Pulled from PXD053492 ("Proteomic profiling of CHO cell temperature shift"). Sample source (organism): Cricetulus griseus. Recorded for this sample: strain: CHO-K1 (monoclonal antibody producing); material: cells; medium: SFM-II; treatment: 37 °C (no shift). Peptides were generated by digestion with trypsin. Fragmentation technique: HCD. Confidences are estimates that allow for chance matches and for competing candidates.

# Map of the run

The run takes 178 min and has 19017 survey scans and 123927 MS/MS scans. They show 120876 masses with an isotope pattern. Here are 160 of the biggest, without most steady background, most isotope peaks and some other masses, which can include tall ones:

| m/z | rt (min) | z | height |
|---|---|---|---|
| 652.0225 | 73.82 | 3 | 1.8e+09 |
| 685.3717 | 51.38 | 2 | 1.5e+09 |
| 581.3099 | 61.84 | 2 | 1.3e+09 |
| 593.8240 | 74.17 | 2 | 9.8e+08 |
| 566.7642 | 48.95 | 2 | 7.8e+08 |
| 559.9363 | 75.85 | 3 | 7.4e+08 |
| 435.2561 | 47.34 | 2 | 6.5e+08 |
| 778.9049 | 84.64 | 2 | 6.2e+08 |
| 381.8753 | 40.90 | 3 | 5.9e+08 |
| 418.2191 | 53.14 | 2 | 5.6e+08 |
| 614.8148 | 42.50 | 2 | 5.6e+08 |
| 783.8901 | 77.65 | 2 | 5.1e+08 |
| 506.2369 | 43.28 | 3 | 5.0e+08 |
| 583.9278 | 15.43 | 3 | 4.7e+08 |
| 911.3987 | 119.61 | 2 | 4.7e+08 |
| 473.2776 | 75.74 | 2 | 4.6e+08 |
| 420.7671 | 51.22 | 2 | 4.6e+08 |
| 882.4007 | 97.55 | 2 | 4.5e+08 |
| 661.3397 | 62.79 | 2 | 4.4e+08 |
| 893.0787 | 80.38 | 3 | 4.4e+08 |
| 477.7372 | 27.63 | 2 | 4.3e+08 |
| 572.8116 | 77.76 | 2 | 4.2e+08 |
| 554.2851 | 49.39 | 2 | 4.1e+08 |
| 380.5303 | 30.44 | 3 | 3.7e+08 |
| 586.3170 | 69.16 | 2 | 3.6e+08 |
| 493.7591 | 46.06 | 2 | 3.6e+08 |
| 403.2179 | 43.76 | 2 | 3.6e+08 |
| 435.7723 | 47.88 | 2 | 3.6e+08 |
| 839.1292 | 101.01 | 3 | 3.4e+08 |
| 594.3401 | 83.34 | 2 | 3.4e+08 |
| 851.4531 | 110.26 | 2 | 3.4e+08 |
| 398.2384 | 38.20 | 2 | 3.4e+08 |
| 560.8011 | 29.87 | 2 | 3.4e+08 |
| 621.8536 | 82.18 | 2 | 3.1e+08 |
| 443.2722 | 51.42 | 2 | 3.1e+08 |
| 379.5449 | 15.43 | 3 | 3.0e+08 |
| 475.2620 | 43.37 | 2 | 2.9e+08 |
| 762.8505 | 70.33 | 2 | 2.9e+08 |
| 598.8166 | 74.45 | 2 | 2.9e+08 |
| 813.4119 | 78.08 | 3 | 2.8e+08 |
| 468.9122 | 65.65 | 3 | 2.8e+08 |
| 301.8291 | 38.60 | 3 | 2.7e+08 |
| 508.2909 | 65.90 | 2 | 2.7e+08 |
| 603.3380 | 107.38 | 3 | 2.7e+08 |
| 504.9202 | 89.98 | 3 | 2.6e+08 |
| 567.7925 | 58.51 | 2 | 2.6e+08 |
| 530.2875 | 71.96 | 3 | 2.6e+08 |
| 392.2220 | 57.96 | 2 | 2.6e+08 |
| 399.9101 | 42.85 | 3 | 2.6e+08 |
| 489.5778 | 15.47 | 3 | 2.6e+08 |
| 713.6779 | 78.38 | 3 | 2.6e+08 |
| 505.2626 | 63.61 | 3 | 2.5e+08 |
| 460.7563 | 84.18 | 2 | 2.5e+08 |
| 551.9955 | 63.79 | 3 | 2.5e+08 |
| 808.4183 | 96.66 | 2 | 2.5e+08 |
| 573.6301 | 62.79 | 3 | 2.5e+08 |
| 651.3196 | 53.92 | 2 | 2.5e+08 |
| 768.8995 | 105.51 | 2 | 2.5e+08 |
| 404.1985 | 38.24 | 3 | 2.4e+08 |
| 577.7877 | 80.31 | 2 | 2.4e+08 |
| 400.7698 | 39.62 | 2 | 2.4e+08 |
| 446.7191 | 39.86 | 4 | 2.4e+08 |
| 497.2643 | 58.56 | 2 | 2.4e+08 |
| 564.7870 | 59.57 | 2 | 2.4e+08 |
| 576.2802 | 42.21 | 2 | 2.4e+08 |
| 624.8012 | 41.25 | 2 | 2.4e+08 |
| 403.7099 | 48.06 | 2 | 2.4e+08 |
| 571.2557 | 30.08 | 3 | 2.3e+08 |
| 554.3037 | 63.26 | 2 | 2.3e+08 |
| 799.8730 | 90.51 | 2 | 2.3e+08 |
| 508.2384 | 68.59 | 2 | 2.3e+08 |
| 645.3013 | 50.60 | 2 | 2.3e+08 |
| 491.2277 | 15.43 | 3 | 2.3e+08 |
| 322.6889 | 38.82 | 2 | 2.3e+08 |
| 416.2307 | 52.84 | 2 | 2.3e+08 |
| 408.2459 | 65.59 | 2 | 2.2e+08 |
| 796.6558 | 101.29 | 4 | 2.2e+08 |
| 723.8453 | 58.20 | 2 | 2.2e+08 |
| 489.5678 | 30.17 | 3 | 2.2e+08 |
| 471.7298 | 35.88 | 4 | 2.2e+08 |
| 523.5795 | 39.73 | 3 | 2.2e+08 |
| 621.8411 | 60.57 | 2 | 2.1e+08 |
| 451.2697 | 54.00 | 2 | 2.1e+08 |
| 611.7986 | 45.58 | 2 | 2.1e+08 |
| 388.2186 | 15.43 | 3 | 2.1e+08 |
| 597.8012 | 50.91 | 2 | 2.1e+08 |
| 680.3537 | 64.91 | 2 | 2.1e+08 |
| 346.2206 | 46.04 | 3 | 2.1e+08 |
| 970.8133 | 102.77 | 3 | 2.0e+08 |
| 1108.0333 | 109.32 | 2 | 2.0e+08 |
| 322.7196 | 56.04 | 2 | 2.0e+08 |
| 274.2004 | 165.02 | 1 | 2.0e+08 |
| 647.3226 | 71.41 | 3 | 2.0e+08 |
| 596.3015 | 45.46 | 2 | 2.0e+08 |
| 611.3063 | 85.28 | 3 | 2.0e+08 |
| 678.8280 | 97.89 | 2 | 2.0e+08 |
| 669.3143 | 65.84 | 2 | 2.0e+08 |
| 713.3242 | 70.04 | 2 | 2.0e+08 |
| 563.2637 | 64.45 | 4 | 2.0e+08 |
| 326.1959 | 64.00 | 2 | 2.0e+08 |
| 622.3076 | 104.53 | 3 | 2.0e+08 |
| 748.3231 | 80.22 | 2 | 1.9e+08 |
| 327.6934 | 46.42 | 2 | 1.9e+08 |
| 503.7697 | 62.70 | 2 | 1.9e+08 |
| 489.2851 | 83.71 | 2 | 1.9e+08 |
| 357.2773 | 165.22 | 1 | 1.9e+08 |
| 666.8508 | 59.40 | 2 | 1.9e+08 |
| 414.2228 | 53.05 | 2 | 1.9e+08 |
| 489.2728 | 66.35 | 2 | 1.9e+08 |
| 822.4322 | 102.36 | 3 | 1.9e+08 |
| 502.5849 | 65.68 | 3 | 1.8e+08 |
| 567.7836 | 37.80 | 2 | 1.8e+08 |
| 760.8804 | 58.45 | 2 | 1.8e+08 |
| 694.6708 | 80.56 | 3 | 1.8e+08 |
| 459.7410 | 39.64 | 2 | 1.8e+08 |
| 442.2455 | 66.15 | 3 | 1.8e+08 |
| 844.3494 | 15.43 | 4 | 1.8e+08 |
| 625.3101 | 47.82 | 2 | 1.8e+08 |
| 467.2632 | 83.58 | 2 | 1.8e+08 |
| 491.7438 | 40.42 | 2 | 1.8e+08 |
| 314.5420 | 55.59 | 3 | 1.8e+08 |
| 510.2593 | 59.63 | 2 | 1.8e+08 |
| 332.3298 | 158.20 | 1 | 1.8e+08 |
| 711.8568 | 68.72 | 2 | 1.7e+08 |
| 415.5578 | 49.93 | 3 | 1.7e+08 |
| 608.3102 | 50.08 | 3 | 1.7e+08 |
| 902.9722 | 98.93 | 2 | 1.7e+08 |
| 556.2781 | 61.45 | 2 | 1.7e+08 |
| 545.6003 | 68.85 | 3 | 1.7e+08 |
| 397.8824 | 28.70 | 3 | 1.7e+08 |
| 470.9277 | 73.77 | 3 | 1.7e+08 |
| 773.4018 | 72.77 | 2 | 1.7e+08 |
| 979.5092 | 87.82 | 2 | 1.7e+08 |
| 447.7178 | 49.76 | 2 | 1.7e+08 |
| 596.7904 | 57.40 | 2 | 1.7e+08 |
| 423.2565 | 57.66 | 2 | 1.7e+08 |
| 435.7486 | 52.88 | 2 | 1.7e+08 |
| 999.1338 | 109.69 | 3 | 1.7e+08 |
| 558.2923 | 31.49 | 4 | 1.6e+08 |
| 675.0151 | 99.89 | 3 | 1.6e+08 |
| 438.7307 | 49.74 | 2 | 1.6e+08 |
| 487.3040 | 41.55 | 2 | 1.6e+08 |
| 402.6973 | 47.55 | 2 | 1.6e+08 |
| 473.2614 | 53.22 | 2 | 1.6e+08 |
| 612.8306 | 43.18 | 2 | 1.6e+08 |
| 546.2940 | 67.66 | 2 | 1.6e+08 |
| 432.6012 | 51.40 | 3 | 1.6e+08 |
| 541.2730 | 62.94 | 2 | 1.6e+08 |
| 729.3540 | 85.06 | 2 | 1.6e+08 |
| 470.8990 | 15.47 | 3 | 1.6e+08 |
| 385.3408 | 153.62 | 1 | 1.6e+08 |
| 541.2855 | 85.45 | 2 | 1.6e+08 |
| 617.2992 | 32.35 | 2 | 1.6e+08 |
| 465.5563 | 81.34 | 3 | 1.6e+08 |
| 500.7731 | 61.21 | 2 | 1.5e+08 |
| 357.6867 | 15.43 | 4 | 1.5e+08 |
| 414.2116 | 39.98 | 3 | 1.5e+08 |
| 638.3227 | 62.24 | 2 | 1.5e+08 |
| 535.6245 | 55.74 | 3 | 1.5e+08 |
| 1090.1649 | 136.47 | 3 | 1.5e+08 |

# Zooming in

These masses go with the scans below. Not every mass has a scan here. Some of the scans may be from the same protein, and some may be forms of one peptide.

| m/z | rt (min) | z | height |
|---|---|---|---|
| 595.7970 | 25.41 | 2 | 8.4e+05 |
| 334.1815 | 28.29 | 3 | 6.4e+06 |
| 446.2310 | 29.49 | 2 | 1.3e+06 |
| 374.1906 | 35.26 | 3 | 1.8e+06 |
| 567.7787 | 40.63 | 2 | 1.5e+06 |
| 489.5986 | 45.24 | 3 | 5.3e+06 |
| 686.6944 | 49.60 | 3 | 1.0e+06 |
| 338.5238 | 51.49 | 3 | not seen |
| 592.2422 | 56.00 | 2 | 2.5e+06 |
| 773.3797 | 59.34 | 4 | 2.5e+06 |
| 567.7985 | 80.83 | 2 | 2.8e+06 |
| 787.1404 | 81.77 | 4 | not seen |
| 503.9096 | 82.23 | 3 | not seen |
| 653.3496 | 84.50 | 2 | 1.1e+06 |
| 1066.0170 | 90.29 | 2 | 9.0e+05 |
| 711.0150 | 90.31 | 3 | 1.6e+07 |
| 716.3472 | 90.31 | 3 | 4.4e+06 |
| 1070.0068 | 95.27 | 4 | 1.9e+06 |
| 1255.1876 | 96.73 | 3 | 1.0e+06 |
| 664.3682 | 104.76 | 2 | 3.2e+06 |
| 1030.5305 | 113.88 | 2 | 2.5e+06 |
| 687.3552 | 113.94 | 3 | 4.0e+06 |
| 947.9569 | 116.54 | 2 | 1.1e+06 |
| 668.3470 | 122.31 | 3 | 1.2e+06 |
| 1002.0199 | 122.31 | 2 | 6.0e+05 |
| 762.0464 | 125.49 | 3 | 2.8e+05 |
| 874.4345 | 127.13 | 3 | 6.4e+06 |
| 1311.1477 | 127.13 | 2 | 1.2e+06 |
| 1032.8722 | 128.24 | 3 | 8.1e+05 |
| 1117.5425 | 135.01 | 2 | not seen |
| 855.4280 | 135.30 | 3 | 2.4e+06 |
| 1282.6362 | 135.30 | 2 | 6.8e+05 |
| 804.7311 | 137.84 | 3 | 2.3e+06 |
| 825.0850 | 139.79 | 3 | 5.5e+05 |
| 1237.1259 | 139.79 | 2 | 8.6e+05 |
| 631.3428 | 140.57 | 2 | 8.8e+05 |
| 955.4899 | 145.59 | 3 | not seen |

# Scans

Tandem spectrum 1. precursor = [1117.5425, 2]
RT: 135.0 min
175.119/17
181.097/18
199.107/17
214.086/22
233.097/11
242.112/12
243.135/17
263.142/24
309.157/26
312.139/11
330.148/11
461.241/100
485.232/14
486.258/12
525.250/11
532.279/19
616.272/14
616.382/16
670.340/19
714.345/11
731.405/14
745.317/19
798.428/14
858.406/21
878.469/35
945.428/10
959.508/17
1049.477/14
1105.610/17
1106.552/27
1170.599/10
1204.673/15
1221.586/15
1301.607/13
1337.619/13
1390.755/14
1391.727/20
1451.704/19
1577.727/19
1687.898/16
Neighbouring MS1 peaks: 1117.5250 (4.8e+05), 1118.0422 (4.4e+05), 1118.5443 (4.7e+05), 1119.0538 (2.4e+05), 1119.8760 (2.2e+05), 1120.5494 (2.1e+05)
Match: ELLMGIFEMGWEKPSPIQE
How sure: probable, 90%
Fragment matches: 243.135 b2, 486.258 y4, 670.340 y6, 798.428 y7, 1170.599 y10, 1301.607 y11, 1577.727 y13

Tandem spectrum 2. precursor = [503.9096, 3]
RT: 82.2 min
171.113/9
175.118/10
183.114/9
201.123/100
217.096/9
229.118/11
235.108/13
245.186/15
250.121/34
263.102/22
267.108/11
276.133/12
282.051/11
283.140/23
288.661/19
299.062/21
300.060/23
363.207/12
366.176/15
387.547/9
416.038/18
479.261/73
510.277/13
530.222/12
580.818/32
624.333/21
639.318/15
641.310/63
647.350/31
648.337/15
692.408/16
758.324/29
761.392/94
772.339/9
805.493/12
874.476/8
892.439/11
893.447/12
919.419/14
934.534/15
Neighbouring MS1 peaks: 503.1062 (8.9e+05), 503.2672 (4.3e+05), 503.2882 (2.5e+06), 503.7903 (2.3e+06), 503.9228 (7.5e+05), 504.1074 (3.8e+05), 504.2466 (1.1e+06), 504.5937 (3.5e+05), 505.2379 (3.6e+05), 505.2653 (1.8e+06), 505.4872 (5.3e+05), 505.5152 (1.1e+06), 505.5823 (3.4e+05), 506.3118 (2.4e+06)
Match: DIEREDIEFICK
How sure: secure, 99%
Fragment matches: 201.123 a2, 229.118 b2, 250.121 y2, 363.207 y3, 510.277 y4, 530.222 int(ERED), 639.318 y5, 641.310 y10++, 758.324 b6

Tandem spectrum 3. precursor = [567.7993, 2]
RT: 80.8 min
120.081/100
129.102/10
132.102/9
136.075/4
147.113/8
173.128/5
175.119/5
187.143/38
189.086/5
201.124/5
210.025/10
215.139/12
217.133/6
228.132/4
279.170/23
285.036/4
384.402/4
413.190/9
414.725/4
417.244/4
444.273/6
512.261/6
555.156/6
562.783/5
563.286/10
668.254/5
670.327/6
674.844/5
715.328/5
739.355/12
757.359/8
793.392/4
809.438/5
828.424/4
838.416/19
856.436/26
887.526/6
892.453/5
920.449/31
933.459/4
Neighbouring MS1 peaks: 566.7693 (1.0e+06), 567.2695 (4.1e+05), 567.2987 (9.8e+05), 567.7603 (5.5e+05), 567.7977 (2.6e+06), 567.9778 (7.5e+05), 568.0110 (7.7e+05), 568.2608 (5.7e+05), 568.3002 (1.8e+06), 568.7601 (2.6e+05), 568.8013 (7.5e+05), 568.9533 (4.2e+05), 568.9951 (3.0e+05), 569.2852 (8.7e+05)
Match: FQHVGTSVFL
How sure: secure, 99%
Fragment matches: 120.081 imm F, 132.102 y1, 189.086 int(TS), 279.170 y2, 413.190 b3, 512.261 b4, 670.327 b6, 739.355 b7-H2O, 757.359 b7, 838.416 b8-H2O, 856.436 b8

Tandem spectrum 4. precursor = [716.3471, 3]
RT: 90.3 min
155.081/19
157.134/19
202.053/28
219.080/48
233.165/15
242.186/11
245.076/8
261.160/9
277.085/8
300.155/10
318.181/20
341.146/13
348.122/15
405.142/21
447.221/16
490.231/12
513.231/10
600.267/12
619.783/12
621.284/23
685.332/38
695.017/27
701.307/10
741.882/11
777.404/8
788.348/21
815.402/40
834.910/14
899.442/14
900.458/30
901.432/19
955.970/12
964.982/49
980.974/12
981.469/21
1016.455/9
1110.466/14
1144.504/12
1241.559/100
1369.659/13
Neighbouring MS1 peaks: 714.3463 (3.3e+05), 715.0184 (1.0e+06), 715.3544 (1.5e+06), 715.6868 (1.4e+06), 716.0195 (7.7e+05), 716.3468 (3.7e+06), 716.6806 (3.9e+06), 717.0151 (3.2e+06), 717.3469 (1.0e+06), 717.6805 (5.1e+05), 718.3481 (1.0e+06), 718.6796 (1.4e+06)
Match: AM[Oxidation]EGIFIKPGADLSTSHDEL
How sure: secure, 99%
Fragment matches: 155.081 b2-CH4SO, 219.080 b2, 233.165 int(IF-CO), 242.186 int(IK), 245.076 int(DE), 261.160 int(IF), 277.085 int(M[Oxidation]E), 300.155 int(EGI), 318.181 int(GIF), 341.146 b4-CH4SO, 348.122 b3, 405.142 b4, 447.221 int(EGIF), 513.231 y4, 600.267 y5, 621.284 y12++, 685.332 y13++, 695.017 precursor-CH4SO+++, 701.307 y6, 741.882 y14++, 788.348 y7, 815.402 y15++, 900.458 y17++, 901.432 y8, 955.970 y18-H2O++, 964.982 y18++, 1016.455 y9, 1144.504 y11, 1241.559 y12, 1369.659 y13

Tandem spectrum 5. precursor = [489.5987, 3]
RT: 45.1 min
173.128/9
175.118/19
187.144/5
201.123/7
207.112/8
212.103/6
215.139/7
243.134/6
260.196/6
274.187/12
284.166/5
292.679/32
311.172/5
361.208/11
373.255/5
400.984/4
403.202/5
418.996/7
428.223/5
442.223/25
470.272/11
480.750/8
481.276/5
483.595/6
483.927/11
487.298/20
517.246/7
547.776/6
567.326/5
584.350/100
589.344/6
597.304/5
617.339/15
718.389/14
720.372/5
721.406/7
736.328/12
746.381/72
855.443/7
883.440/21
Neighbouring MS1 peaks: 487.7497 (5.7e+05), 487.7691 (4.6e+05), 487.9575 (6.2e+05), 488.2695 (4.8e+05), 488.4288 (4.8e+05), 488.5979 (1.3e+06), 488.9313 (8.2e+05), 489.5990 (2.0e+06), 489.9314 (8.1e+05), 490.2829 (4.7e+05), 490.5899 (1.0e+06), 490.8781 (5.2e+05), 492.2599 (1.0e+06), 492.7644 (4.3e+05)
Match: RLEAFEHPNVVR
How sure: secure, 99%
Fragment matches: 175.118 y1, 212.103 int(PN), 215.139 int(LE-CO), 243.134 int(LE), 274.187 y2, 284.166 y5-NH3++, 292.679 y5++, 311.172 int(PNV), 361.208 y6++, 373.255 y3, 442.223 b7++, 470.272 b4, 483.595 precursor-H2O+++, 483.927 precursor-NH3+++, 487.298 y4, 547.776 b9++, 567.326 y5-NH3, 584.350 y5, 589.344 a5, 597.304 b10++, 617.339 b5, 718.389 a6, 721.406 y6, 746.381 b6, 855.443 a7, 883.440 b7

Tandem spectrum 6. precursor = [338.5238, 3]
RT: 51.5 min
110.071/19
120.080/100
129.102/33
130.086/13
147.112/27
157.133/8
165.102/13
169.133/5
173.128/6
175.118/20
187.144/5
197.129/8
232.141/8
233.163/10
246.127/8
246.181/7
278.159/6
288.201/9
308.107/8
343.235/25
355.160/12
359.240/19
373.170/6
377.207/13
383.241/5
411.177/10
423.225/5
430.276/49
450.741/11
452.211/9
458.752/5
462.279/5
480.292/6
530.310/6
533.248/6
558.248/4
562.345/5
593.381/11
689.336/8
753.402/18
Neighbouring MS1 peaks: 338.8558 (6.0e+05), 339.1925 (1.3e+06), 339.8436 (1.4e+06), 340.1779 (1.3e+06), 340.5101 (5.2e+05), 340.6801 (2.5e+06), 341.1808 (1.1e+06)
Match: LFC[Carbamidomethyl]LHPVK
How sure: secure, 99%
Fragment matches: 110.071 imm H, 120.080 imm F, 129.102 y1-H2O, 130.086 y1-NH3, 147.112 y1, 169.133 int(PV-CO), 197.129 int(PV), 233.163 a2, 246.181 y2, 308.107 int(FC[Carbamidomethyl]), 343.235 y3, 377.207 y6++, 411.177 int(C[Carbamidomethyl]LH), 450.741 y7++, 462.279 y4-H2O, 480.292 y4, 558.248 int(FC[Carbamidomethyl]LH), 593.381 y5, 753.402 y6

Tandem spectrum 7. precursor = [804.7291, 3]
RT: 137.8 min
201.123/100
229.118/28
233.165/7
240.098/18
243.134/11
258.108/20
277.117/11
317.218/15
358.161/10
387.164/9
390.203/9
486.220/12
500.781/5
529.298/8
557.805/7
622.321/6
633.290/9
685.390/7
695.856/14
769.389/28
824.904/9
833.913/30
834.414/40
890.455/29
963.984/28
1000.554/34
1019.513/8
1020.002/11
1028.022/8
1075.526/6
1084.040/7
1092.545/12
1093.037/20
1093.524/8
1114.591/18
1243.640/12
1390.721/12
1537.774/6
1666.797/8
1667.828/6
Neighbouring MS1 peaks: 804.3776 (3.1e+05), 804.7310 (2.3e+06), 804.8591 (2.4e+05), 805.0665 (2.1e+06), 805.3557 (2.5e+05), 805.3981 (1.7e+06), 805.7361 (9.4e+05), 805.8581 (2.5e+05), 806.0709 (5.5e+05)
Match: DIEQFIEFFENPAFRPDGLK
How sure: secure, 99%
Fragment matches: 201.123 a2, 229.118 b2, 240.098 int(EQ-H2O), 243.134 int(IE), 258.108 int(EQ), 277.117 int(EF), 317.218 y3, 358.161 b3, 390.203 int(FIE), 486.220 b4, 500.781 y9++, 529.298 y5, 557.805 y10++, 622.321 y11++, 633.290 b5, 685.390 y6, 695.856 y12++, 769.389 y13++, 824.904 y14-H2O++, 833.913 y14++, 834.414 y14++ isotope, 890.455 y15++, 963.984 y16++, 1000.554 y9, 1019.513 y17-NH3++, 1028.022 y17++, 1084.040 y18-NH3++, 1092.545 y18++, 1093.037 y18++ isotope, 1114.591 y10, 1243.640 y11, 1390.721 y12, 1537.774 y13, 1666.797 y14

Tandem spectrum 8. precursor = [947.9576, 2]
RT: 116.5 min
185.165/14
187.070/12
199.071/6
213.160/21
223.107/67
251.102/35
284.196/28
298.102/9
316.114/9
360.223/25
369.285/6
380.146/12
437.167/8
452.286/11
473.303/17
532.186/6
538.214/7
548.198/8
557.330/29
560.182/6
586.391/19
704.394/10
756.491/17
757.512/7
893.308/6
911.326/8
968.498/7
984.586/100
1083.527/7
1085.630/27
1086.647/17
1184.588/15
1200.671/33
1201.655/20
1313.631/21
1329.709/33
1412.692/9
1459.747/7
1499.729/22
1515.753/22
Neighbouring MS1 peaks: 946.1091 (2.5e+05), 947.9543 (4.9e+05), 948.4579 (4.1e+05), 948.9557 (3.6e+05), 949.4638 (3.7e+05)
Match: SYEGEEDTPMGLLLGGVK
How sure: secure, 99%
Fragment matches: 187.070 int(EG), 223.107 a2, 251.102 b2, 284.196 int(GLL), 298.102 int(EGE-H2O), 316.114 int(EGE), 360.223 y4, 380.146 b3, 437.167 b4, 473.303 y5, 548.198 b5-H2O, 586.391 y6, 756.491 y8, 893.308 b8-H2O, 911.326 b8, 984.586 y10, 1085.630 y11, 1200.671 y12, 1329.709 y13, 1515.753 y15

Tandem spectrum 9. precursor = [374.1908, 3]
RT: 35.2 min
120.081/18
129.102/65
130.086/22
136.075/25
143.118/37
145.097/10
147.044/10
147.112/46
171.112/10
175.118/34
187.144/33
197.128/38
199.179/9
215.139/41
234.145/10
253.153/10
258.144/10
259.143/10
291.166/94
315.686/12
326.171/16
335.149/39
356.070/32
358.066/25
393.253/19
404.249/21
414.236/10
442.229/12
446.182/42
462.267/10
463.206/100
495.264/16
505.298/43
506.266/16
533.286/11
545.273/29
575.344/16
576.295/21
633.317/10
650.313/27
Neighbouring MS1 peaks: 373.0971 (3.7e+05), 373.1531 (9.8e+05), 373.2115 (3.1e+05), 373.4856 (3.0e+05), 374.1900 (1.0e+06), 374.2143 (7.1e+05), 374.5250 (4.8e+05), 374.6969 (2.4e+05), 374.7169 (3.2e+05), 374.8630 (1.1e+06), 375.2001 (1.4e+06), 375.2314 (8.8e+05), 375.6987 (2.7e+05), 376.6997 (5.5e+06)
Match: MKDLGIQC[Carbamidomethyl]R
How sure: secure, 99%
Fragment matches: 175.118 y1, 335.149 y2, 414.236 int(KDLG), 446.182 y3-NH3, 463.206 y3, 495.264 y8++, 545.273 b5, 576.295 y4, 633.317 y5

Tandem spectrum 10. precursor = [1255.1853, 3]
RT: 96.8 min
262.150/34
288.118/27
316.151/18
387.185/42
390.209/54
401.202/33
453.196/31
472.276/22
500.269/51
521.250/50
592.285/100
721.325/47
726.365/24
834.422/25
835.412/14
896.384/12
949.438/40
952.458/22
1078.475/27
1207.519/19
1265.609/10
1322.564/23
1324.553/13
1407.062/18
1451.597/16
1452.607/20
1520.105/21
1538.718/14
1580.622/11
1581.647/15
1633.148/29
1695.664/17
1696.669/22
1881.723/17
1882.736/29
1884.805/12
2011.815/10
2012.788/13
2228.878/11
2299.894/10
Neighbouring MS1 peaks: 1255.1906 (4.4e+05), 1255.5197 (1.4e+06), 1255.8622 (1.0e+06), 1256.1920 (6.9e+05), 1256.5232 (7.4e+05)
Match: VTDALPEPEPSGAMAASEEGEDEEDEEDLEAMQSR
How sure: secure, 99%
Fragment matches: 262.150 y2, 288.118 int(TDA), 316.151 b3, 387.185 b4, 390.209 y3, 401.202 int(TDAL), 453.196 int(PEPE), 472.276 a5, 500.269 b5, 521.250 y4, 592.285 y5, 721.325 y6, 726.365 b7, 834.422 y7, 949.438 y8, 952.458 b9, 1078.475 y9, 1207.519 y10, 1322.564 y11, 1451.597 y12, 1452.607 y12 isotope, 1580.622 y13, 1695.664 y14, 1696.669 y14 isotope, 1881.723 y16, 1882.736 y16 isotope

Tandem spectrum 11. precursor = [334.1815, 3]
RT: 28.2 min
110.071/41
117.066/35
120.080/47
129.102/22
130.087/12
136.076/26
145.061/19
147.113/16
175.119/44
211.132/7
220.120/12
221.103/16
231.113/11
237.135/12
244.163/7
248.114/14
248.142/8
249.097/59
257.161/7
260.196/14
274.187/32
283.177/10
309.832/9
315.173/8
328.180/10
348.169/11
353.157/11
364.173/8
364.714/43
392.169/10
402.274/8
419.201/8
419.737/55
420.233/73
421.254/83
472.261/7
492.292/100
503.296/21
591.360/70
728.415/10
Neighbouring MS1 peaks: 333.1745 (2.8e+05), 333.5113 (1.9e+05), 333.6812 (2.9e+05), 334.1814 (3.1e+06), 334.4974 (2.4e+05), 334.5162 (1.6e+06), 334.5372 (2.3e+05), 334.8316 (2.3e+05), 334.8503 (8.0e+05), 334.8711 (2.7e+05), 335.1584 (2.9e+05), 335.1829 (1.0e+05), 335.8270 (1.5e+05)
Match: GSQHVAFVR
How sure: secure, 99%
Fragment matches: 110.071 imm H, 117.066 a2, 120.080 imm F, 145.061 b2, 175.119 y1, 211.132 y3++, 237.135 int(HV), 257.161 y2-NH3, 274.187 y2, 315.173 y8+++, 328.180 precursor-H2O+++, 353.157 int(SQH), 364.173 b7++, 364.714 y6++, 392.169 b4-H2O, 420.233 y7-NH3++, 421.254 y3, 472.261 y8++, 492.292 y4, 591.360 y5, 728.415 y6

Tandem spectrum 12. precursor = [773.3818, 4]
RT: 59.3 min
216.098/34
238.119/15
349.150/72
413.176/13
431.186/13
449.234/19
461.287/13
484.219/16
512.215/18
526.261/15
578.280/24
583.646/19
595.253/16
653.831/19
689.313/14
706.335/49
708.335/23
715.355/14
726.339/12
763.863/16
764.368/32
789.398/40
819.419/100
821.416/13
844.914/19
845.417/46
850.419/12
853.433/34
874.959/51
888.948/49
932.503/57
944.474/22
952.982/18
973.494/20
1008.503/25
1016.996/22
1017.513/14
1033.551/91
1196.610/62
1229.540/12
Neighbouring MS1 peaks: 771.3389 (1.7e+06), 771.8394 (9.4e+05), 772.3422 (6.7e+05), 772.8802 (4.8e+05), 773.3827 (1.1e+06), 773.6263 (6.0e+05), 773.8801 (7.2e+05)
Match: NTNTINNGTQQQAQSMTATIKPGDDWKK
How sure: probable, 90%
Fragment matches: 216.098 b2, 413.176 b4-H2O, 431.186 b4, 461.287 y3, 526.261 b5-H2O, 789.398 y14++, 844.914 y15-NH3++, 845.417 y7, 853.433 y15++, 888.948 y16++, 944.474 y17-NH3++, 952.982 y17++, 973.494 y8, 1008.503 y18-NH3++, 1016.996 y18++

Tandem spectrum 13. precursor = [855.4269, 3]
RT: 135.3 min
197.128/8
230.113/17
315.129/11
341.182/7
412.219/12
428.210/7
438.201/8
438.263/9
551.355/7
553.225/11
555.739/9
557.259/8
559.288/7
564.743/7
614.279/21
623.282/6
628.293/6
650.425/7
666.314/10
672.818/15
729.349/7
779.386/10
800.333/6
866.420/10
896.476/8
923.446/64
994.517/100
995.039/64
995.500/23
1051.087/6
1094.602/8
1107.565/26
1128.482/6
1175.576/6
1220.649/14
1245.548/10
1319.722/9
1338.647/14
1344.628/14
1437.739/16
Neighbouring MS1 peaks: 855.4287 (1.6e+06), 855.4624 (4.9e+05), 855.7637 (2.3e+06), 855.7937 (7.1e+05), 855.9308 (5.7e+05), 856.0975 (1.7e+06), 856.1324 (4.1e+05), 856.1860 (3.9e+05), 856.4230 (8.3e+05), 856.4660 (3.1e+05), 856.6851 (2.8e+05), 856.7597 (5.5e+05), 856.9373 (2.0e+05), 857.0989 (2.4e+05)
Match: AQDIEAGDGTTSVVIIAGSLLDSCTK
How sure: secure, 99%
Fragment matches: 315.129 b3, 428.210 b4, 438.201 y4, 553.225 y5, 557.259 b5, 628.293 b6, 666.314 y6, 779.386 y7, 800.333 b8, 866.420 y8, 923.446 y9, 995.500 y21-H2O++, 1107.565 y11, 1128.482 b12-H2O, 1220.649 y12, 1245.548 b13, 1319.722 y13, 1344.628 b14

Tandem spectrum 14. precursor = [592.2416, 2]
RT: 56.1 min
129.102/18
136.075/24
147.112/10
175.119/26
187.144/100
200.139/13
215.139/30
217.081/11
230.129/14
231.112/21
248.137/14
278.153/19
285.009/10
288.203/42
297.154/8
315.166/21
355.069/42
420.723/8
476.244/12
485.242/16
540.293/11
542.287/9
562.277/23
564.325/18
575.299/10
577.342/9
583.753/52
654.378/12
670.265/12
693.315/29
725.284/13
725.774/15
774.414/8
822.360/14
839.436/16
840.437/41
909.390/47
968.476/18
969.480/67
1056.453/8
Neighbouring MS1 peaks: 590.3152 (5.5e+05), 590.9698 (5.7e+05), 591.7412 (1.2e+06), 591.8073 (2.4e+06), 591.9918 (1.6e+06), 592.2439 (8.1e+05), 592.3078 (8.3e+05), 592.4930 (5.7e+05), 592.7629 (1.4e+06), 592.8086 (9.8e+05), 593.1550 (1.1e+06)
Match: [Gln->pyro-Glu]-QFSEM[Oxidation]NC[Carbamidomethyl]LR
How sure: probable, 90%
Fragment matches: 175.119 y1, 231.112 a2, 288.203 y2, 562.277 y4

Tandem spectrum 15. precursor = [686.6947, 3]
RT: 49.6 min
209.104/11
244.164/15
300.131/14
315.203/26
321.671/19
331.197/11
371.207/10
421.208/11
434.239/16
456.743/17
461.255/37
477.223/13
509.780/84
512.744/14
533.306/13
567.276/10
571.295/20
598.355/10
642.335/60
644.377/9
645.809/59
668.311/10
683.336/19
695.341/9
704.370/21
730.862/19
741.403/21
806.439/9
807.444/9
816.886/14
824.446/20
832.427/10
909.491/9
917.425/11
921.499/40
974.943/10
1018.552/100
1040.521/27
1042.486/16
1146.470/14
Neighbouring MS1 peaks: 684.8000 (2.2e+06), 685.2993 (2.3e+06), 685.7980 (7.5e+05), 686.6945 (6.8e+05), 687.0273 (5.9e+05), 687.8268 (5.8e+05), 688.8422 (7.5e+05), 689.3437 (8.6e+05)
Match: HAPPPAAVNGQPPPEPSVPAK
How sure: secure, 99%
Fragment matches: 209.104 b2, 300.131 int(NGQ), 315.203 y3, 321.671 b7++, 371.207 b8++, 421.208 int(PPPE), 434.239 int(PPPAA), 456.743 b10++, 461.255 y9++, 509.780 y10++, 533.306 int(PPPAAV), 571.295 b6, 598.355 y6, 642.335 b7, 730.862 b15++, 741.403 b8, 806.439 y8-H2O, 824.446 y8, 921.499 y9, 1018.552 y10, 1040.521 b11

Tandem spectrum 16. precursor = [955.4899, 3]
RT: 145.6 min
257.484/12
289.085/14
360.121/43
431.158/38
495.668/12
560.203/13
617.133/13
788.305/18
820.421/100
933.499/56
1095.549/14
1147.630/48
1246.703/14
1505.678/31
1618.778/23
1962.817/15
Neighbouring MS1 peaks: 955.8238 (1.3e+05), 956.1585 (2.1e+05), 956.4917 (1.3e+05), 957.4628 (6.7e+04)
Match: [Acetyl]-MDAAEVEFLAEKELVTIIPNFSLDK
How sure: probable, 90%
Fragment matches: 289.085 b2, 360.121 b3, 431.158 b4, 560.203 b5, 788.305 b7, 820.421 y7, 933.499 y8, 1147.630 y10, 1246.703 y11, 1505.678 b13, 1618.778 b14

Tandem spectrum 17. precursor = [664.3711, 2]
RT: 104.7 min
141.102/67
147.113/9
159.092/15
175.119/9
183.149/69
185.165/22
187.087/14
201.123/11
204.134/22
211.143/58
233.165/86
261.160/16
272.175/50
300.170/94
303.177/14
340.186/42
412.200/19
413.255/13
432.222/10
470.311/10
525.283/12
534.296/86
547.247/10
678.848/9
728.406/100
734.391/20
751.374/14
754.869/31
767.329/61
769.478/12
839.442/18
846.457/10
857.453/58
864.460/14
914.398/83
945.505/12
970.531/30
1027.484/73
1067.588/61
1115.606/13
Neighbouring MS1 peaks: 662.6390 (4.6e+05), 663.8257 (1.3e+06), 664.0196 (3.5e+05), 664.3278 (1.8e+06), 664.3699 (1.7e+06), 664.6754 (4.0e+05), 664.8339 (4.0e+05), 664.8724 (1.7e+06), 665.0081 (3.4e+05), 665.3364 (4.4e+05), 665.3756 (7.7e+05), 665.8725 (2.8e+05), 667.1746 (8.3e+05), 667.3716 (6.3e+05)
Match: FIPLEPWQIGK
How sure: secure, 99%
Fragment matches: 147.113 y1, 159.092 imm W, 204.134 y2, 233.165 a2, 261.160 b2, 340.186 int(PLE), 412.200 int(PWQ), 525.283 y9-H2O++, 534.296 y9++, 728.406 y6, 751.374 int(PLEPWQ), 839.442 y7-H2O, 857.453 y7, 970.531 y8, 1067.588 y9
Probable second peptide in the scan: LWLFGYDEQR, 2+, precursor 663.83. Ions: 175.119 y1, 300.170 b2, 303.177 y2, 413.255 b3, 432.222 y3, 547.247 y4, 767.329 y6, 914.398 y7, 1027.484 y8

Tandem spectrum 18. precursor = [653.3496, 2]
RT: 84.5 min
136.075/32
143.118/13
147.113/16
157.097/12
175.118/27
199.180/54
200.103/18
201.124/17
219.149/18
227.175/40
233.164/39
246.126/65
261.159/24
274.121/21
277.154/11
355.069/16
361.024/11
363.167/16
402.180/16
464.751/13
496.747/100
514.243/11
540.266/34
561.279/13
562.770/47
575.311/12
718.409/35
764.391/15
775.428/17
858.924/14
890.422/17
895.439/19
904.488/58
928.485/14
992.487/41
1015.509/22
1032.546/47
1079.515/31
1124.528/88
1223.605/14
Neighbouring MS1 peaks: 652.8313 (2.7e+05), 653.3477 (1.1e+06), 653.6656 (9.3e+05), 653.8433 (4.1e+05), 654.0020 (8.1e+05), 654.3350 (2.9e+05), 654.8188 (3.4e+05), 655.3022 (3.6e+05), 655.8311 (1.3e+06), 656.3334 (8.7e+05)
Match: LLSPMSVNAVM[Oxidation]K
How sure: favoured, 75%
Fragment matches: 147.113 y1, 199.180 a2, 227.175 b2, 464.751 y9-CH4SO++, 496.747 y9++, 540.266 y10++, 561.279 y5-NH3, 764.391 y7, 895.439 y8, 928.485 y9-CH4SO, 992.487 y9, 1079.515 y10

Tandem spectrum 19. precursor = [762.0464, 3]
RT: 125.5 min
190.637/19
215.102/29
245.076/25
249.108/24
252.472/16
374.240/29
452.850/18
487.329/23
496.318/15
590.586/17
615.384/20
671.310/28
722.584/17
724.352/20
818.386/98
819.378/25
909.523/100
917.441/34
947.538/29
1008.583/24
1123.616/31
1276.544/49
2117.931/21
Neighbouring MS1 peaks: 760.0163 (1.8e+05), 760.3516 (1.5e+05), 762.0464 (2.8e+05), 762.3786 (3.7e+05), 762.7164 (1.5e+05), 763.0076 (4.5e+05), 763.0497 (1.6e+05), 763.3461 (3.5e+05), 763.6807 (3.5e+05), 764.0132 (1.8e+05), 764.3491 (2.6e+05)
Match: LHDTFGFVDEDVFFQLGAVK
How sure: probable, 90%
Fragment matches: 215.102 int(VD), 245.076 int(DE), 374.240 y4, 487.329 y5, 615.384 y6, 671.310 b6, 724.352 y19+++, 818.386 b7, 909.523 y8, 917.441 b8, 1008.583 y9, 1123.616 y10, 1276.544 b11

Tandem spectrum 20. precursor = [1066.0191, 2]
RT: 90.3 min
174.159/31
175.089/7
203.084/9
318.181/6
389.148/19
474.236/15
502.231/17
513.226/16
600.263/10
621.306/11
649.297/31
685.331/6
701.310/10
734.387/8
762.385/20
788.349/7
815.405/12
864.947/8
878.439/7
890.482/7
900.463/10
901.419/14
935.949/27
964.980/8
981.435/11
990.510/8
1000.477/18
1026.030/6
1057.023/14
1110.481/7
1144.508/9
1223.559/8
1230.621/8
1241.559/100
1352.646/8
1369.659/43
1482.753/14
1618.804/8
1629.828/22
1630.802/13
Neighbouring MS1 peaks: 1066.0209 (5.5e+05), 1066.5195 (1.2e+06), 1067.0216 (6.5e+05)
Compared with scan 4, the neutral mass is about 16.00 Da lighter. Shared peaks include scan 4's y8, y11, y12, y13, y13++, y15++, y17++ and y18++. Moved by the same mass: scan 4's b2 to 203.084, b4 to 389.148.
Match: AMEGIFIKPGADLSTSHDEL
How sure: secure, 99%
Fragment matches: 175.089 a2, 203.084 b2, 318.181 int(GIF), 389.148 b4, 474.236 a5, 502.231 b5, 513.226 y4, 600.263 y5, 621.306 a6, 649.297 b6, 685.331 y13++, 701.310 y6, 734.387 a7, 762.385 b7, 788.349 y7, 815.405 y15++, 878.439 b17++, 890.482 b8, 900.463 y17++, 901.419 y8, 935.949 b18++, 964.980 y18++, 1000.477 b19++, 1057.023 precursor-H2O++, 1144.508 y11, 1223.559 y12-H2O, 1230.621 b12, 1241.559 y12, 1352.646 y13-NH3, 1369.659 y13, 1482.753 y14, 1618.804 b16, 1629.828 y15

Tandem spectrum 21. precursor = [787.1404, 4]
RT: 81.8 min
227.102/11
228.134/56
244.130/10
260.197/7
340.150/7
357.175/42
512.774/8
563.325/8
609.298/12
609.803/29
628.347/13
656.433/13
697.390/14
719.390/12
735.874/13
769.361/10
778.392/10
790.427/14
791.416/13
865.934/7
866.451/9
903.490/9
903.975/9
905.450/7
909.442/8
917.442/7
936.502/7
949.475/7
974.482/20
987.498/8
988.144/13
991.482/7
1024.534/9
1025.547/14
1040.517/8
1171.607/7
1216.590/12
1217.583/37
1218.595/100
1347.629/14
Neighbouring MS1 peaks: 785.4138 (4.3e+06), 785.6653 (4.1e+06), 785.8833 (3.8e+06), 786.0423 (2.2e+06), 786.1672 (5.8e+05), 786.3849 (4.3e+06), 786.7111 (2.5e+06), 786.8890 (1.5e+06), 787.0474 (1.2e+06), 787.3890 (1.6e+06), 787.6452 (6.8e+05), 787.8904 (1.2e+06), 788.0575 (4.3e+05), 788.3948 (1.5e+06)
Match: GKDEAMAIGGHWSPSLDGPNPEKDPSVLIK
How sure: uncertain, 60%
Fragment matches: 260.197 y2, 563.325 y10++, 656.433 y6, 697.390 y13++, 903.490 y17++, 987.498 y28+++

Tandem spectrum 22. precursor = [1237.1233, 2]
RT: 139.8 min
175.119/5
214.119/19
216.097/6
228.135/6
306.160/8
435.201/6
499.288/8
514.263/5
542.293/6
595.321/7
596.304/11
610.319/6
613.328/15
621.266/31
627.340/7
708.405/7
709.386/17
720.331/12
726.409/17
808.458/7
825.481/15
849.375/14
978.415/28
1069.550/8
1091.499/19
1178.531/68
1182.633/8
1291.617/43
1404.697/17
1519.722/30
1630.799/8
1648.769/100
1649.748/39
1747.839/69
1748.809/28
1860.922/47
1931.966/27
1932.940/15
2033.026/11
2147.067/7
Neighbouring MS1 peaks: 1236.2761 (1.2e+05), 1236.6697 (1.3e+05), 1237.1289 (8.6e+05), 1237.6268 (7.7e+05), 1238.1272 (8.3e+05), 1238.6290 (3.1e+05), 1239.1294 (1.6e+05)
Match: VNINTALVEDIISLEEVGEEMR
How sure: secure, 99%
Fragment matches: 175.119 y1, 214.119 b2, 216.097 int(NT), 228.135 int(NI), 306.160 y2, 435.201 y3, 542.293 b5, 595.321 b6-H2O, 596.304 b6-NH3, 613.328 b6, 621.266 y5, 708.405 b7-H2O, 709.386 b7-NH3, 720.331 y6, 726.409 b7, 808.458 b8-NH3, 825.481 b8, 849.375 y7, 978.415 y8, 1069.550 b10, 1091.499 y9, 1178.531 y10, 1182.633 b11, 1291.617 y11, 1404.697 y12, 1519.722 y13, 1648.769 y14, 1747.839 y15, 1860.922 y16, 1931.966 y17, 2033.026 y18, 2147.067 y19

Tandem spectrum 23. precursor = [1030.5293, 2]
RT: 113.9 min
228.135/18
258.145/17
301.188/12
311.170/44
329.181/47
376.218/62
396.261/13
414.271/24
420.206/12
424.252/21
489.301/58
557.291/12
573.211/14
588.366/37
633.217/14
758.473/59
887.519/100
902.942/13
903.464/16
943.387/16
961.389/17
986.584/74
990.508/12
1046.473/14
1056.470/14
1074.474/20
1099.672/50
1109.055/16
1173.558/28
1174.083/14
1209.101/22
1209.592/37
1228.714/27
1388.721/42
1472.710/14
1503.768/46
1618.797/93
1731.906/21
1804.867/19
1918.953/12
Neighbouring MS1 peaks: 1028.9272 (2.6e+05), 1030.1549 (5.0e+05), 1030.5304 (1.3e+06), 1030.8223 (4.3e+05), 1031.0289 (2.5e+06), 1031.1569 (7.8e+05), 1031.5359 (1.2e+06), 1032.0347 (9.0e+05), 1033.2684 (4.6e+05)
Match: LGGTIDDC[Carbamidomethyl]ELVEGLVLTQK
How sure: secure, 99%
Fragment matches: 228.135 b3, 258.145 y2-NH3, 301.188 a4, 311.170 b4-H2O, 329.181 b4, 376.218 y3, 424.252 b5-H2O, 489.301 y4, 557.291 b6, 588.366 y5, 758.473 y7, 887.519 y8, 943.387 b9-H2O, 961.389 b9, 986.584 y9, 1046.473 a10, 1056.470 b10-H2O, 1074.474 b10, 1099.672 y10, 1228.714 y11, 1503.768 y13, 1618.797 y14
Probable second peptide in the scan: GAVDDDVAEADIISTVEFNHSGELLATGDK, 3+, precursor 1030.15. Ions: 420.206 y4, 573.211 b6, 990.508 y10, 1804.867 y17

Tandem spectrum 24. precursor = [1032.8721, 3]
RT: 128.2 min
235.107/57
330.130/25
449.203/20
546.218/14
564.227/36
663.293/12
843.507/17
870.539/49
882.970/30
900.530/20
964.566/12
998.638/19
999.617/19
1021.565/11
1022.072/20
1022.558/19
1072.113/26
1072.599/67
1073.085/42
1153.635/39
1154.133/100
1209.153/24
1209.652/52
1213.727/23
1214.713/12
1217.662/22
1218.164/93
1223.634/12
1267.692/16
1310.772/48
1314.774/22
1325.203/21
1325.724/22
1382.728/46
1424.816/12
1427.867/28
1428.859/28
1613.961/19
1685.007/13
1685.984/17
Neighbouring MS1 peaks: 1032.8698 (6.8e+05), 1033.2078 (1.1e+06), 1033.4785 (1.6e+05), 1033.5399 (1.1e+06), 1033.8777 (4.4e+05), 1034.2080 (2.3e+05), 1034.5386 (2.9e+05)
Match: YAVDDVQYTDEIASVLTSQKPSALLTLR
How sure: secure, 99%
Fragment matches: 235.107 b2, 330.130 int(VDD), 449.203 b4, 546.218 b5-H2O, 564.227 b5, 663.293 b6, 870.539 y8, 998.638 y9, 1021.565 y19++, 1022.072 y19++ isotope, 1072.113 y20++, 1153.635 y21++, 1154.133 y21++ isotope, 1209.153 y22-NH3++, 1209.652 y22-NH3++ isotope, 1213.727 y11, 1217.662 y22++, 1314.774 y12, 1427.867 y13, 1428.859 y13 isotope, 1613.961 y15, 1685.007 y16

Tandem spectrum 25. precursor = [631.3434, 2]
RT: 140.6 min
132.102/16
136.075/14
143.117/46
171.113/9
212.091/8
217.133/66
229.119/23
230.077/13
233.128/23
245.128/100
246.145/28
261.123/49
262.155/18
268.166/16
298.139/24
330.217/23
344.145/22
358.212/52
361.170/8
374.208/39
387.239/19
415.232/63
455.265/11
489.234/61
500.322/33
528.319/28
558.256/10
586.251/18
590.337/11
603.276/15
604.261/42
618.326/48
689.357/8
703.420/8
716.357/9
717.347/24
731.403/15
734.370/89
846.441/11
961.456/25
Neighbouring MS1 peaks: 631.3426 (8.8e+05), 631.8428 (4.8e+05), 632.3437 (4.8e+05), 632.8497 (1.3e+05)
Match: none found

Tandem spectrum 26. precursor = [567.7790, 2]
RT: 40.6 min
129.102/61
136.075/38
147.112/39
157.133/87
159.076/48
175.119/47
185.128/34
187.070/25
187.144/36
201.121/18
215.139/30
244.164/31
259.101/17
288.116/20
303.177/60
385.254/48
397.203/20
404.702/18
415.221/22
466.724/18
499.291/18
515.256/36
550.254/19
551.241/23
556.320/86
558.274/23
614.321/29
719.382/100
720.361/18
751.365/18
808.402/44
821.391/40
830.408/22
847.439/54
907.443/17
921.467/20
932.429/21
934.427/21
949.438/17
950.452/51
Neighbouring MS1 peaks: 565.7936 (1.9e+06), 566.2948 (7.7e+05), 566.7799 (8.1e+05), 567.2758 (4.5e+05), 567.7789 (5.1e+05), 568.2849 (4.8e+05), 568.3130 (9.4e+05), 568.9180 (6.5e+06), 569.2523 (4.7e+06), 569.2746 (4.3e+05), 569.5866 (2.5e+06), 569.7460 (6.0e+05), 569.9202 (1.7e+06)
Match: TGEQYGNPIR
How sure: secure, 99%
Fragment matches: 136.075 imm Y, 159.076 b2, 175.119 y1, 288.116 b3, 385.254 y3, 499.291 y4, 556.320 y5, 719.382 y6, 830.408 y7-NH3, 847.439 y7

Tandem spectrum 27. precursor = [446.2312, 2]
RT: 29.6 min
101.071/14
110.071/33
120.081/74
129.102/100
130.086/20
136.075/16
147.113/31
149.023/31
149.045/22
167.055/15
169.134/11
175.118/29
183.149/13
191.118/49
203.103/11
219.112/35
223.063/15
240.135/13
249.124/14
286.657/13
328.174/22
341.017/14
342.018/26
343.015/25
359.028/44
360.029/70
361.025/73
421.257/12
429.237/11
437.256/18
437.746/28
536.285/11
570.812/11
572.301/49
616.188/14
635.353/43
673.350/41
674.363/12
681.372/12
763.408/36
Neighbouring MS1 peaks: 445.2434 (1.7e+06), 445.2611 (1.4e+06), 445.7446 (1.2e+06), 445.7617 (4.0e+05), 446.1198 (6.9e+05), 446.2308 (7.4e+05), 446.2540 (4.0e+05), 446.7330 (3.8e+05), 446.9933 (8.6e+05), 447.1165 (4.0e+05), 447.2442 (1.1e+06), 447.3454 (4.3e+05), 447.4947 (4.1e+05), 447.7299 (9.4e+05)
Match: AFTPSSGPK
How sure: probable, 90%
Fragment matches: 120.081 imm F, 129.102 y1-H2O, 130.086 y1-NH3, 147.113 y1, 191.118 a2, 219.112 b2, 286.657 y6++, 328.174 y7-H2O++, 572.301 y6, 673.350 y7

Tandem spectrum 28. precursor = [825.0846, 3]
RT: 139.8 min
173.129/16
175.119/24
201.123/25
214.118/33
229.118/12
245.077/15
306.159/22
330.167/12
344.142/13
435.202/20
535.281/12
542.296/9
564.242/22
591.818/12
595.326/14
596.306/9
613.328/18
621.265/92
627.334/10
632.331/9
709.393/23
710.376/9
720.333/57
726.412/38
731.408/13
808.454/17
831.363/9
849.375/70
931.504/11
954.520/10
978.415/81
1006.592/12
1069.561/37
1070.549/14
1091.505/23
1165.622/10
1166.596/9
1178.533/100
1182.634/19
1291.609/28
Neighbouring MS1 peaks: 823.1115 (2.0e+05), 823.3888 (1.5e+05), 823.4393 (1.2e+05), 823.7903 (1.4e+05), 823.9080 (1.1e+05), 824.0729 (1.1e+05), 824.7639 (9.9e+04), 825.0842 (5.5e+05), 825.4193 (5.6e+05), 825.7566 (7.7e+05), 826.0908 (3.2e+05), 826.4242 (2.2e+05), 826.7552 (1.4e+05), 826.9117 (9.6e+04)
Same neutral mass as scan 22, at another charge and at about the same time. The peaks in common include scan 22's y3, y5, y6, y7, y8, y9, y10 and y11.
Match: VNINTALVEDIISLEEVGEEMR
How sure: secure, 99%
Fragment matches: 173.129 int(IS-CO), 175.119 y1, 201.123 int(IS), 214.118 b2, 229.118 int(VE), 245.077 int(ED), 306.159 y2, 330.167 int(SLE), 344.142 int(VED), 435.202 y3, 542.296 b5, 564.242 y4, 596.306 b6-NH3, 613.328 b6, 621.265 y5, 709.393 b7-NH3, 720.333 y6, 726.412 b7, 808.454 b8-NH3, 831.363 y7-H2O, 849.375 y7, 954.520 b9, 978.415 y8, 1069.561 b10, 1091.505 y9, 1178.533 y10, 1182.634 b11, 1291.609 y11

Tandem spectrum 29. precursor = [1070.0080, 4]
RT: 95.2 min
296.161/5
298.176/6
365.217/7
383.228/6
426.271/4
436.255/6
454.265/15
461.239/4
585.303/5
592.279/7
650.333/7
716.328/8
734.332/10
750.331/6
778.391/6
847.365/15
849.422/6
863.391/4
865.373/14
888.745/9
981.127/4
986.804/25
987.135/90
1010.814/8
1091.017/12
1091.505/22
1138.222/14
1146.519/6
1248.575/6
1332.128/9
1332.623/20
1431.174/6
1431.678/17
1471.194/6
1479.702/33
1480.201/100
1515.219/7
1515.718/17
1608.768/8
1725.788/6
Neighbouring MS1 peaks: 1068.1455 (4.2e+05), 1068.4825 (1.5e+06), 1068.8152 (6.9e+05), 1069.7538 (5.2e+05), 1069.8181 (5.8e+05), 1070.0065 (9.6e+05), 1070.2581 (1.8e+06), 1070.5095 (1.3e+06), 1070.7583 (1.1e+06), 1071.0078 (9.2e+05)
Match: GSEPVTYMPVSVAPPTPAWQ[Deamidated]PETKPEPAWHDQDETSSVK
How sure: favoured, 75%
Alternatives: GSEPVTYMPVSVAPPTPAWQPETKPEPAWHDQDETSSVK with an M+1 precursor (outside chance, 5%)
The 1 Da shift has two readings: isotope or deamidation.
Fragment matches (top candidate): 296.161 int(PPT), 298.176 int(PVT), 365.217 int(VAPP), 383.228 int(PVSV), 454.265 int(PVSVA), 461.239 int(PVTY), 592.279 int(PVTYM), 650.333 y6, 716.328 b7-H2O, 734.332 b7, 847.365 b8-H2O, 863.391 y15++, 865.373 b8, 888.745 y23+++, 987.135 y26+++, 1010.814 y27+++, 1091.017 y19++, 1138.222 y31+++, 1146.519 y20-H2O++, 1248.575 y21++, 1332.623 y23++, 1431.678 y25++, 1471.194 y26-H2O++, 1480.201 y26++, 1515.718 y27++, 1608.768 y29++, 1725.788 y15

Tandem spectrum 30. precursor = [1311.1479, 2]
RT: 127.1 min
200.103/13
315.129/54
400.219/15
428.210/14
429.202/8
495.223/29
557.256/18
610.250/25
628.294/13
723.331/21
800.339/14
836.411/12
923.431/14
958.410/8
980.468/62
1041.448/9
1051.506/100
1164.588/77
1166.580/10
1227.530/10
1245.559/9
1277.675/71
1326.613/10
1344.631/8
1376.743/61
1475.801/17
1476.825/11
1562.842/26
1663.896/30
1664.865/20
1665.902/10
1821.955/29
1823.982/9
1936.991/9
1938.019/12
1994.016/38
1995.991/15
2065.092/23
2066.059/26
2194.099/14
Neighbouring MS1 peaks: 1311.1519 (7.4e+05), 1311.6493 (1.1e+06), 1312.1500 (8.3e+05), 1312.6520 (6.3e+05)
Compared with scan 13, the neutral mass is about 57.02 Da heavier. The peaks in common include scan 13's b3, b4, b5, b6, b8, b13 and b14. Shifted by that mass: scan 13's y4 to 495.223, y5 to 610.250, y6 to 723.331, y7 to 836.411, y9 to 980.468.
Match: AQDIEAGDGTTSVVIIAGSLLDSC[Carbamidomethyl]TK
How sure: secure, 99%
Fragment matches: 200.103 b2, 315.129 b3, 400.219 a4, 428.210 b4, 495.223 y4, 557.256 b5, 610.250 y5, 628.294 b6, 723.331 y6, 800.339 b8, 836.411 y7, 958.410 b10, 980.468 y9, 1041.448 b11-H2O, 1051.506 y10, 1164.588 y11, 1227.530 b13-H2O, 1245.559 b13, 1277.675 y12, 1326.613 b14-H2O, 1344.631 b14, 1376.743 y13, 1475.801 y14, 1562.842 y15, 1663.896 y16, 1821.955 y18, 1936.991 y19, 1994.016 y20, 2194.099 y22

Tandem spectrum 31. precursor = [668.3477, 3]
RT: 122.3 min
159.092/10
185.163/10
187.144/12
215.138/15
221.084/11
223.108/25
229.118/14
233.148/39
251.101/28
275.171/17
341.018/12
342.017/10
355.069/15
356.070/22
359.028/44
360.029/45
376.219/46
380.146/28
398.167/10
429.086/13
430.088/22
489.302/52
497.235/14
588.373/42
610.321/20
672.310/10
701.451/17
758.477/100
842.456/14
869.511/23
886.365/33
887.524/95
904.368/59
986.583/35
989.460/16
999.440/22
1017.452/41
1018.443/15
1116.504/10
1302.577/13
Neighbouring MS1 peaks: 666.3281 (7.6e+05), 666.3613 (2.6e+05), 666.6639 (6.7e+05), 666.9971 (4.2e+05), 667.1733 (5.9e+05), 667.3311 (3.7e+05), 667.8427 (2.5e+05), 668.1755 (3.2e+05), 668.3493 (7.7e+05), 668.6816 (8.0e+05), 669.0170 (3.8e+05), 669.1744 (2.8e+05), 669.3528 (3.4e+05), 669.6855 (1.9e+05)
Compared with scan 23, the neutral mass is about 57.02 Da lighter. Recurring here: scan 23's y3, y4, y5, y7, y8 and y9. Moved by the same mass: scan 23's b9 to 904.368, b10 to 1017.452.
Match: LGGTIDDCELVEGLVLTQK
How sure: secure, 99%
Fragment matches: 187.144 int(TI-CO), 215.138 int(TI), 229.118 int(ID), 275.171 y2, 376.219 y3, 489.302 y4, 588.373 y5, 672.310 b7, 701.451 y6, 758.477 y7, 869.511 y8-H2O, 886.365 b9-H2O, 887.524 y8, 904.368 b9, 986.583 y9, 989.460 a10, 999.440 b10-H2O, 1017.452 b10, 1116.504 b11, 1302.577 b13

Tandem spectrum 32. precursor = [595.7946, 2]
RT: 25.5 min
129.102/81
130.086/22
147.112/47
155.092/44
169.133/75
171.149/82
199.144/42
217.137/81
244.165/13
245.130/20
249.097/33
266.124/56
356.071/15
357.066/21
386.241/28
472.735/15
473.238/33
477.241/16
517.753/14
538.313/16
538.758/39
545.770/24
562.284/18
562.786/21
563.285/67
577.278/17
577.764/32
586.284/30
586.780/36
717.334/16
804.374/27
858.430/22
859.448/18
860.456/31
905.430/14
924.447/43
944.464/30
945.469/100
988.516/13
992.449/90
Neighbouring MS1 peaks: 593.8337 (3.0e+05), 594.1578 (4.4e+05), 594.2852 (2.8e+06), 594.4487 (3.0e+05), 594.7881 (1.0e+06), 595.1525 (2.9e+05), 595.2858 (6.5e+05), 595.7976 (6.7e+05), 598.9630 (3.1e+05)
Match: VVSTSGTEDAPK
How sure: secure, 99%
Fragment matches: 129.102 y1-H2O, 130.086 y1-NH3, 147.112 y1, 171.149 a2, 199.144 b2, 244.165 y2, 717.334 y7, 804.374 y8, 905.430 y9, 992.449 y10

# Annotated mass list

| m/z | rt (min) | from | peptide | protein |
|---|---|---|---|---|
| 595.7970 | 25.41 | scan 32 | VVSTSGTEDAPK | Pnpla6 |
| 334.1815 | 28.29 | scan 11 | GSQHVAFVR | Slirp |
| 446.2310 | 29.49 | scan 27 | AFTPSSGPK | Pepd |
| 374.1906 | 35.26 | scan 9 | MKDLGIQC[Carbamidomethyl]R | Elp3 |
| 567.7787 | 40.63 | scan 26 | TGEQYGNPIR | Sdf2l1 |
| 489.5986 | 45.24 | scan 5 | RLEAFEHPNVVR | Cdk4 |
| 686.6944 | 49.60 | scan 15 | HAPPPAAVNGQPPPEPSVPAK | Larp1 |
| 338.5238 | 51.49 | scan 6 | LFC[Carbamidomethyl]LHPVK | Usp47 |
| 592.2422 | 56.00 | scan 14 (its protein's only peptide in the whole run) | [Gln->pyro-Glu]-QFSEM[Oxidation]NC[Carbamidomethyl]LR | Glutathione S-transferase theta-2 (G3HY07) (rests on one peptide) |
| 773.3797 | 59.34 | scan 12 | NTNTINNGTQQQAQSMTATIKPGDDWKK | Ddx6 |
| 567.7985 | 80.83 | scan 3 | FQHVGTSVFL | Sdf2l1 |
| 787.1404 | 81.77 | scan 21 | GKDEAMAIGGHWSPSLDGPNPEKDPSVLIK (uncertain) | Ccar1, if the peptide is right |
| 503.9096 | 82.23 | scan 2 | DIEREDIEFICK | Cct4 |
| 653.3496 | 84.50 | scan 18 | LLSPMSVNAVM[Oxidation]K (uncertain) | Cct4, if the peptide is right |
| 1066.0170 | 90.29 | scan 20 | AMEGIFIKPGADLSTSHDEL | Sdf2l1 |
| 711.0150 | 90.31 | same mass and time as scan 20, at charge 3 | AMEGIFIKPGADLSTSHDEL | Sdf2l1 |
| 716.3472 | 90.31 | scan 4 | AM[Oxidation]EGIFIKPGADLSTSHDEL | Sdf2l1 |
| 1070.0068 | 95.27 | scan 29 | GSEPVTYMPVSVAPPTPAWQ[Deamidated]PETKPEPAWHDQDETSSVK (uncertain) | Larp1, if the peptide is right |
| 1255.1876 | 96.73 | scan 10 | VTDALPEPEPSGAMAASEEGEDEEDEEDLEAMQSR | RING finger protein 103 (G3HJK3) |
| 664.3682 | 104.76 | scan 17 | FIPLEPWQIGK | D-dopachrome decarboxylase (G3HY03) |
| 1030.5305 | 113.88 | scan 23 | LGGTIDDC[Carbamidomethyl]ELVEGLVLTQK | Cct4 |
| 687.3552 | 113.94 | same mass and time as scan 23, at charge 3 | LGGTIDDC[Carbamidomethyl]ELVEGLVLTQK | Cct4 |
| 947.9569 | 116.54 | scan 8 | SYEGEEDTPMGLLLGGVK | Usp47 |
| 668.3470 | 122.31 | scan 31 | LGGTIDDCELVEGLVLTQK | Cct4 |
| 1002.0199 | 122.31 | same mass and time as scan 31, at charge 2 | LGGTIDDCELVEGLVLTQK | Cct4 |
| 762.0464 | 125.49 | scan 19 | LHDTFGFVDEDVFFQLGAVK | Ccar1 |
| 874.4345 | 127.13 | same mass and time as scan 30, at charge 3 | AQDIEAGDGTTSVVIIAGSLLDSC[Carbamidomethyl]TK | Cct4 |
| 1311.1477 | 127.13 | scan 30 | AQDIEAGDGTTSVVIIAGSLLDSC[Carbamidomethyl]TK | Cct4 |
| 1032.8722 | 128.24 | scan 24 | YAVDDVQYTDEIASVLTSQKPSALLTLR | Pepd |
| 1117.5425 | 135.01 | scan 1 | ELLMGIFEMGWEKPSPIQE | Ddx6 |
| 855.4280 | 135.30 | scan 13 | AQDIEAGDGTTSVVIIAGSLLDSCTK | Cct4 |
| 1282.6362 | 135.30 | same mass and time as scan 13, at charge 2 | AQDIEAGDGTTSVVIIAGSLLDSCTK | Cct4 |
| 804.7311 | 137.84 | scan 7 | DIEQFIEFFENPAFRPDGLK | Elp3 |
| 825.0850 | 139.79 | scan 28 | VNINTALVEDIISLEEVGEEMR | Mrrf |
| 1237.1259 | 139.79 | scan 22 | VNINTALVEDIISLEEVGEEMR | Mrrf |
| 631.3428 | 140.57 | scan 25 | unknown | - |
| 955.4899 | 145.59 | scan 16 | [Acetyl]-MDAAEVEFLAEKELVTIIPNFSLDK | Gins2 |

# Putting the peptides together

- Scans 1 and 12: 2 peptides of Probable ATP-dependent RNA helicase DDX6 (Ddx6, G3I5T3). These scans cover residues 47-74 and 106-124 of its 483 residues.
- Scans 2, 13, 23, 30 and 31: 3 peptides of T-complex protein 1 subunit delta (Cct4, A0A8C2MDL6). These scans cover residues 97-122, 214-232 and 327-338 of its 539 residues. Scan 18 may belong here too.
- Scans 3, 4, 20 and 26: 3 peptides of Stromal cell-derived factor 2-like 1 (Sdf2l1, A0A8C2MYW4). These scans cover residues 161-170, 173-182 and 201-220 of its 220 residues.
- Scans 6 and 8: 2 peptides of Ubiquitin carboxyl-terminal hydrolase 47 (Usp47, A0A9J7FV92). These scans cover residues 611-618 and 671-688 of its 1375 residues.
- Scans 7 and 9: 2 peptides of Elongator complex protein 3 (Elp3, G3I6L2). These scans cover residues 306-325 and 400-408 of its 556 residues.
- Scans 24 and 27: 2 peptides of Xaa-Pro dipeptidase (Pepd, A0A9J7GL37). These scans cover residues 125-152 and 489-497 of its 501 residues.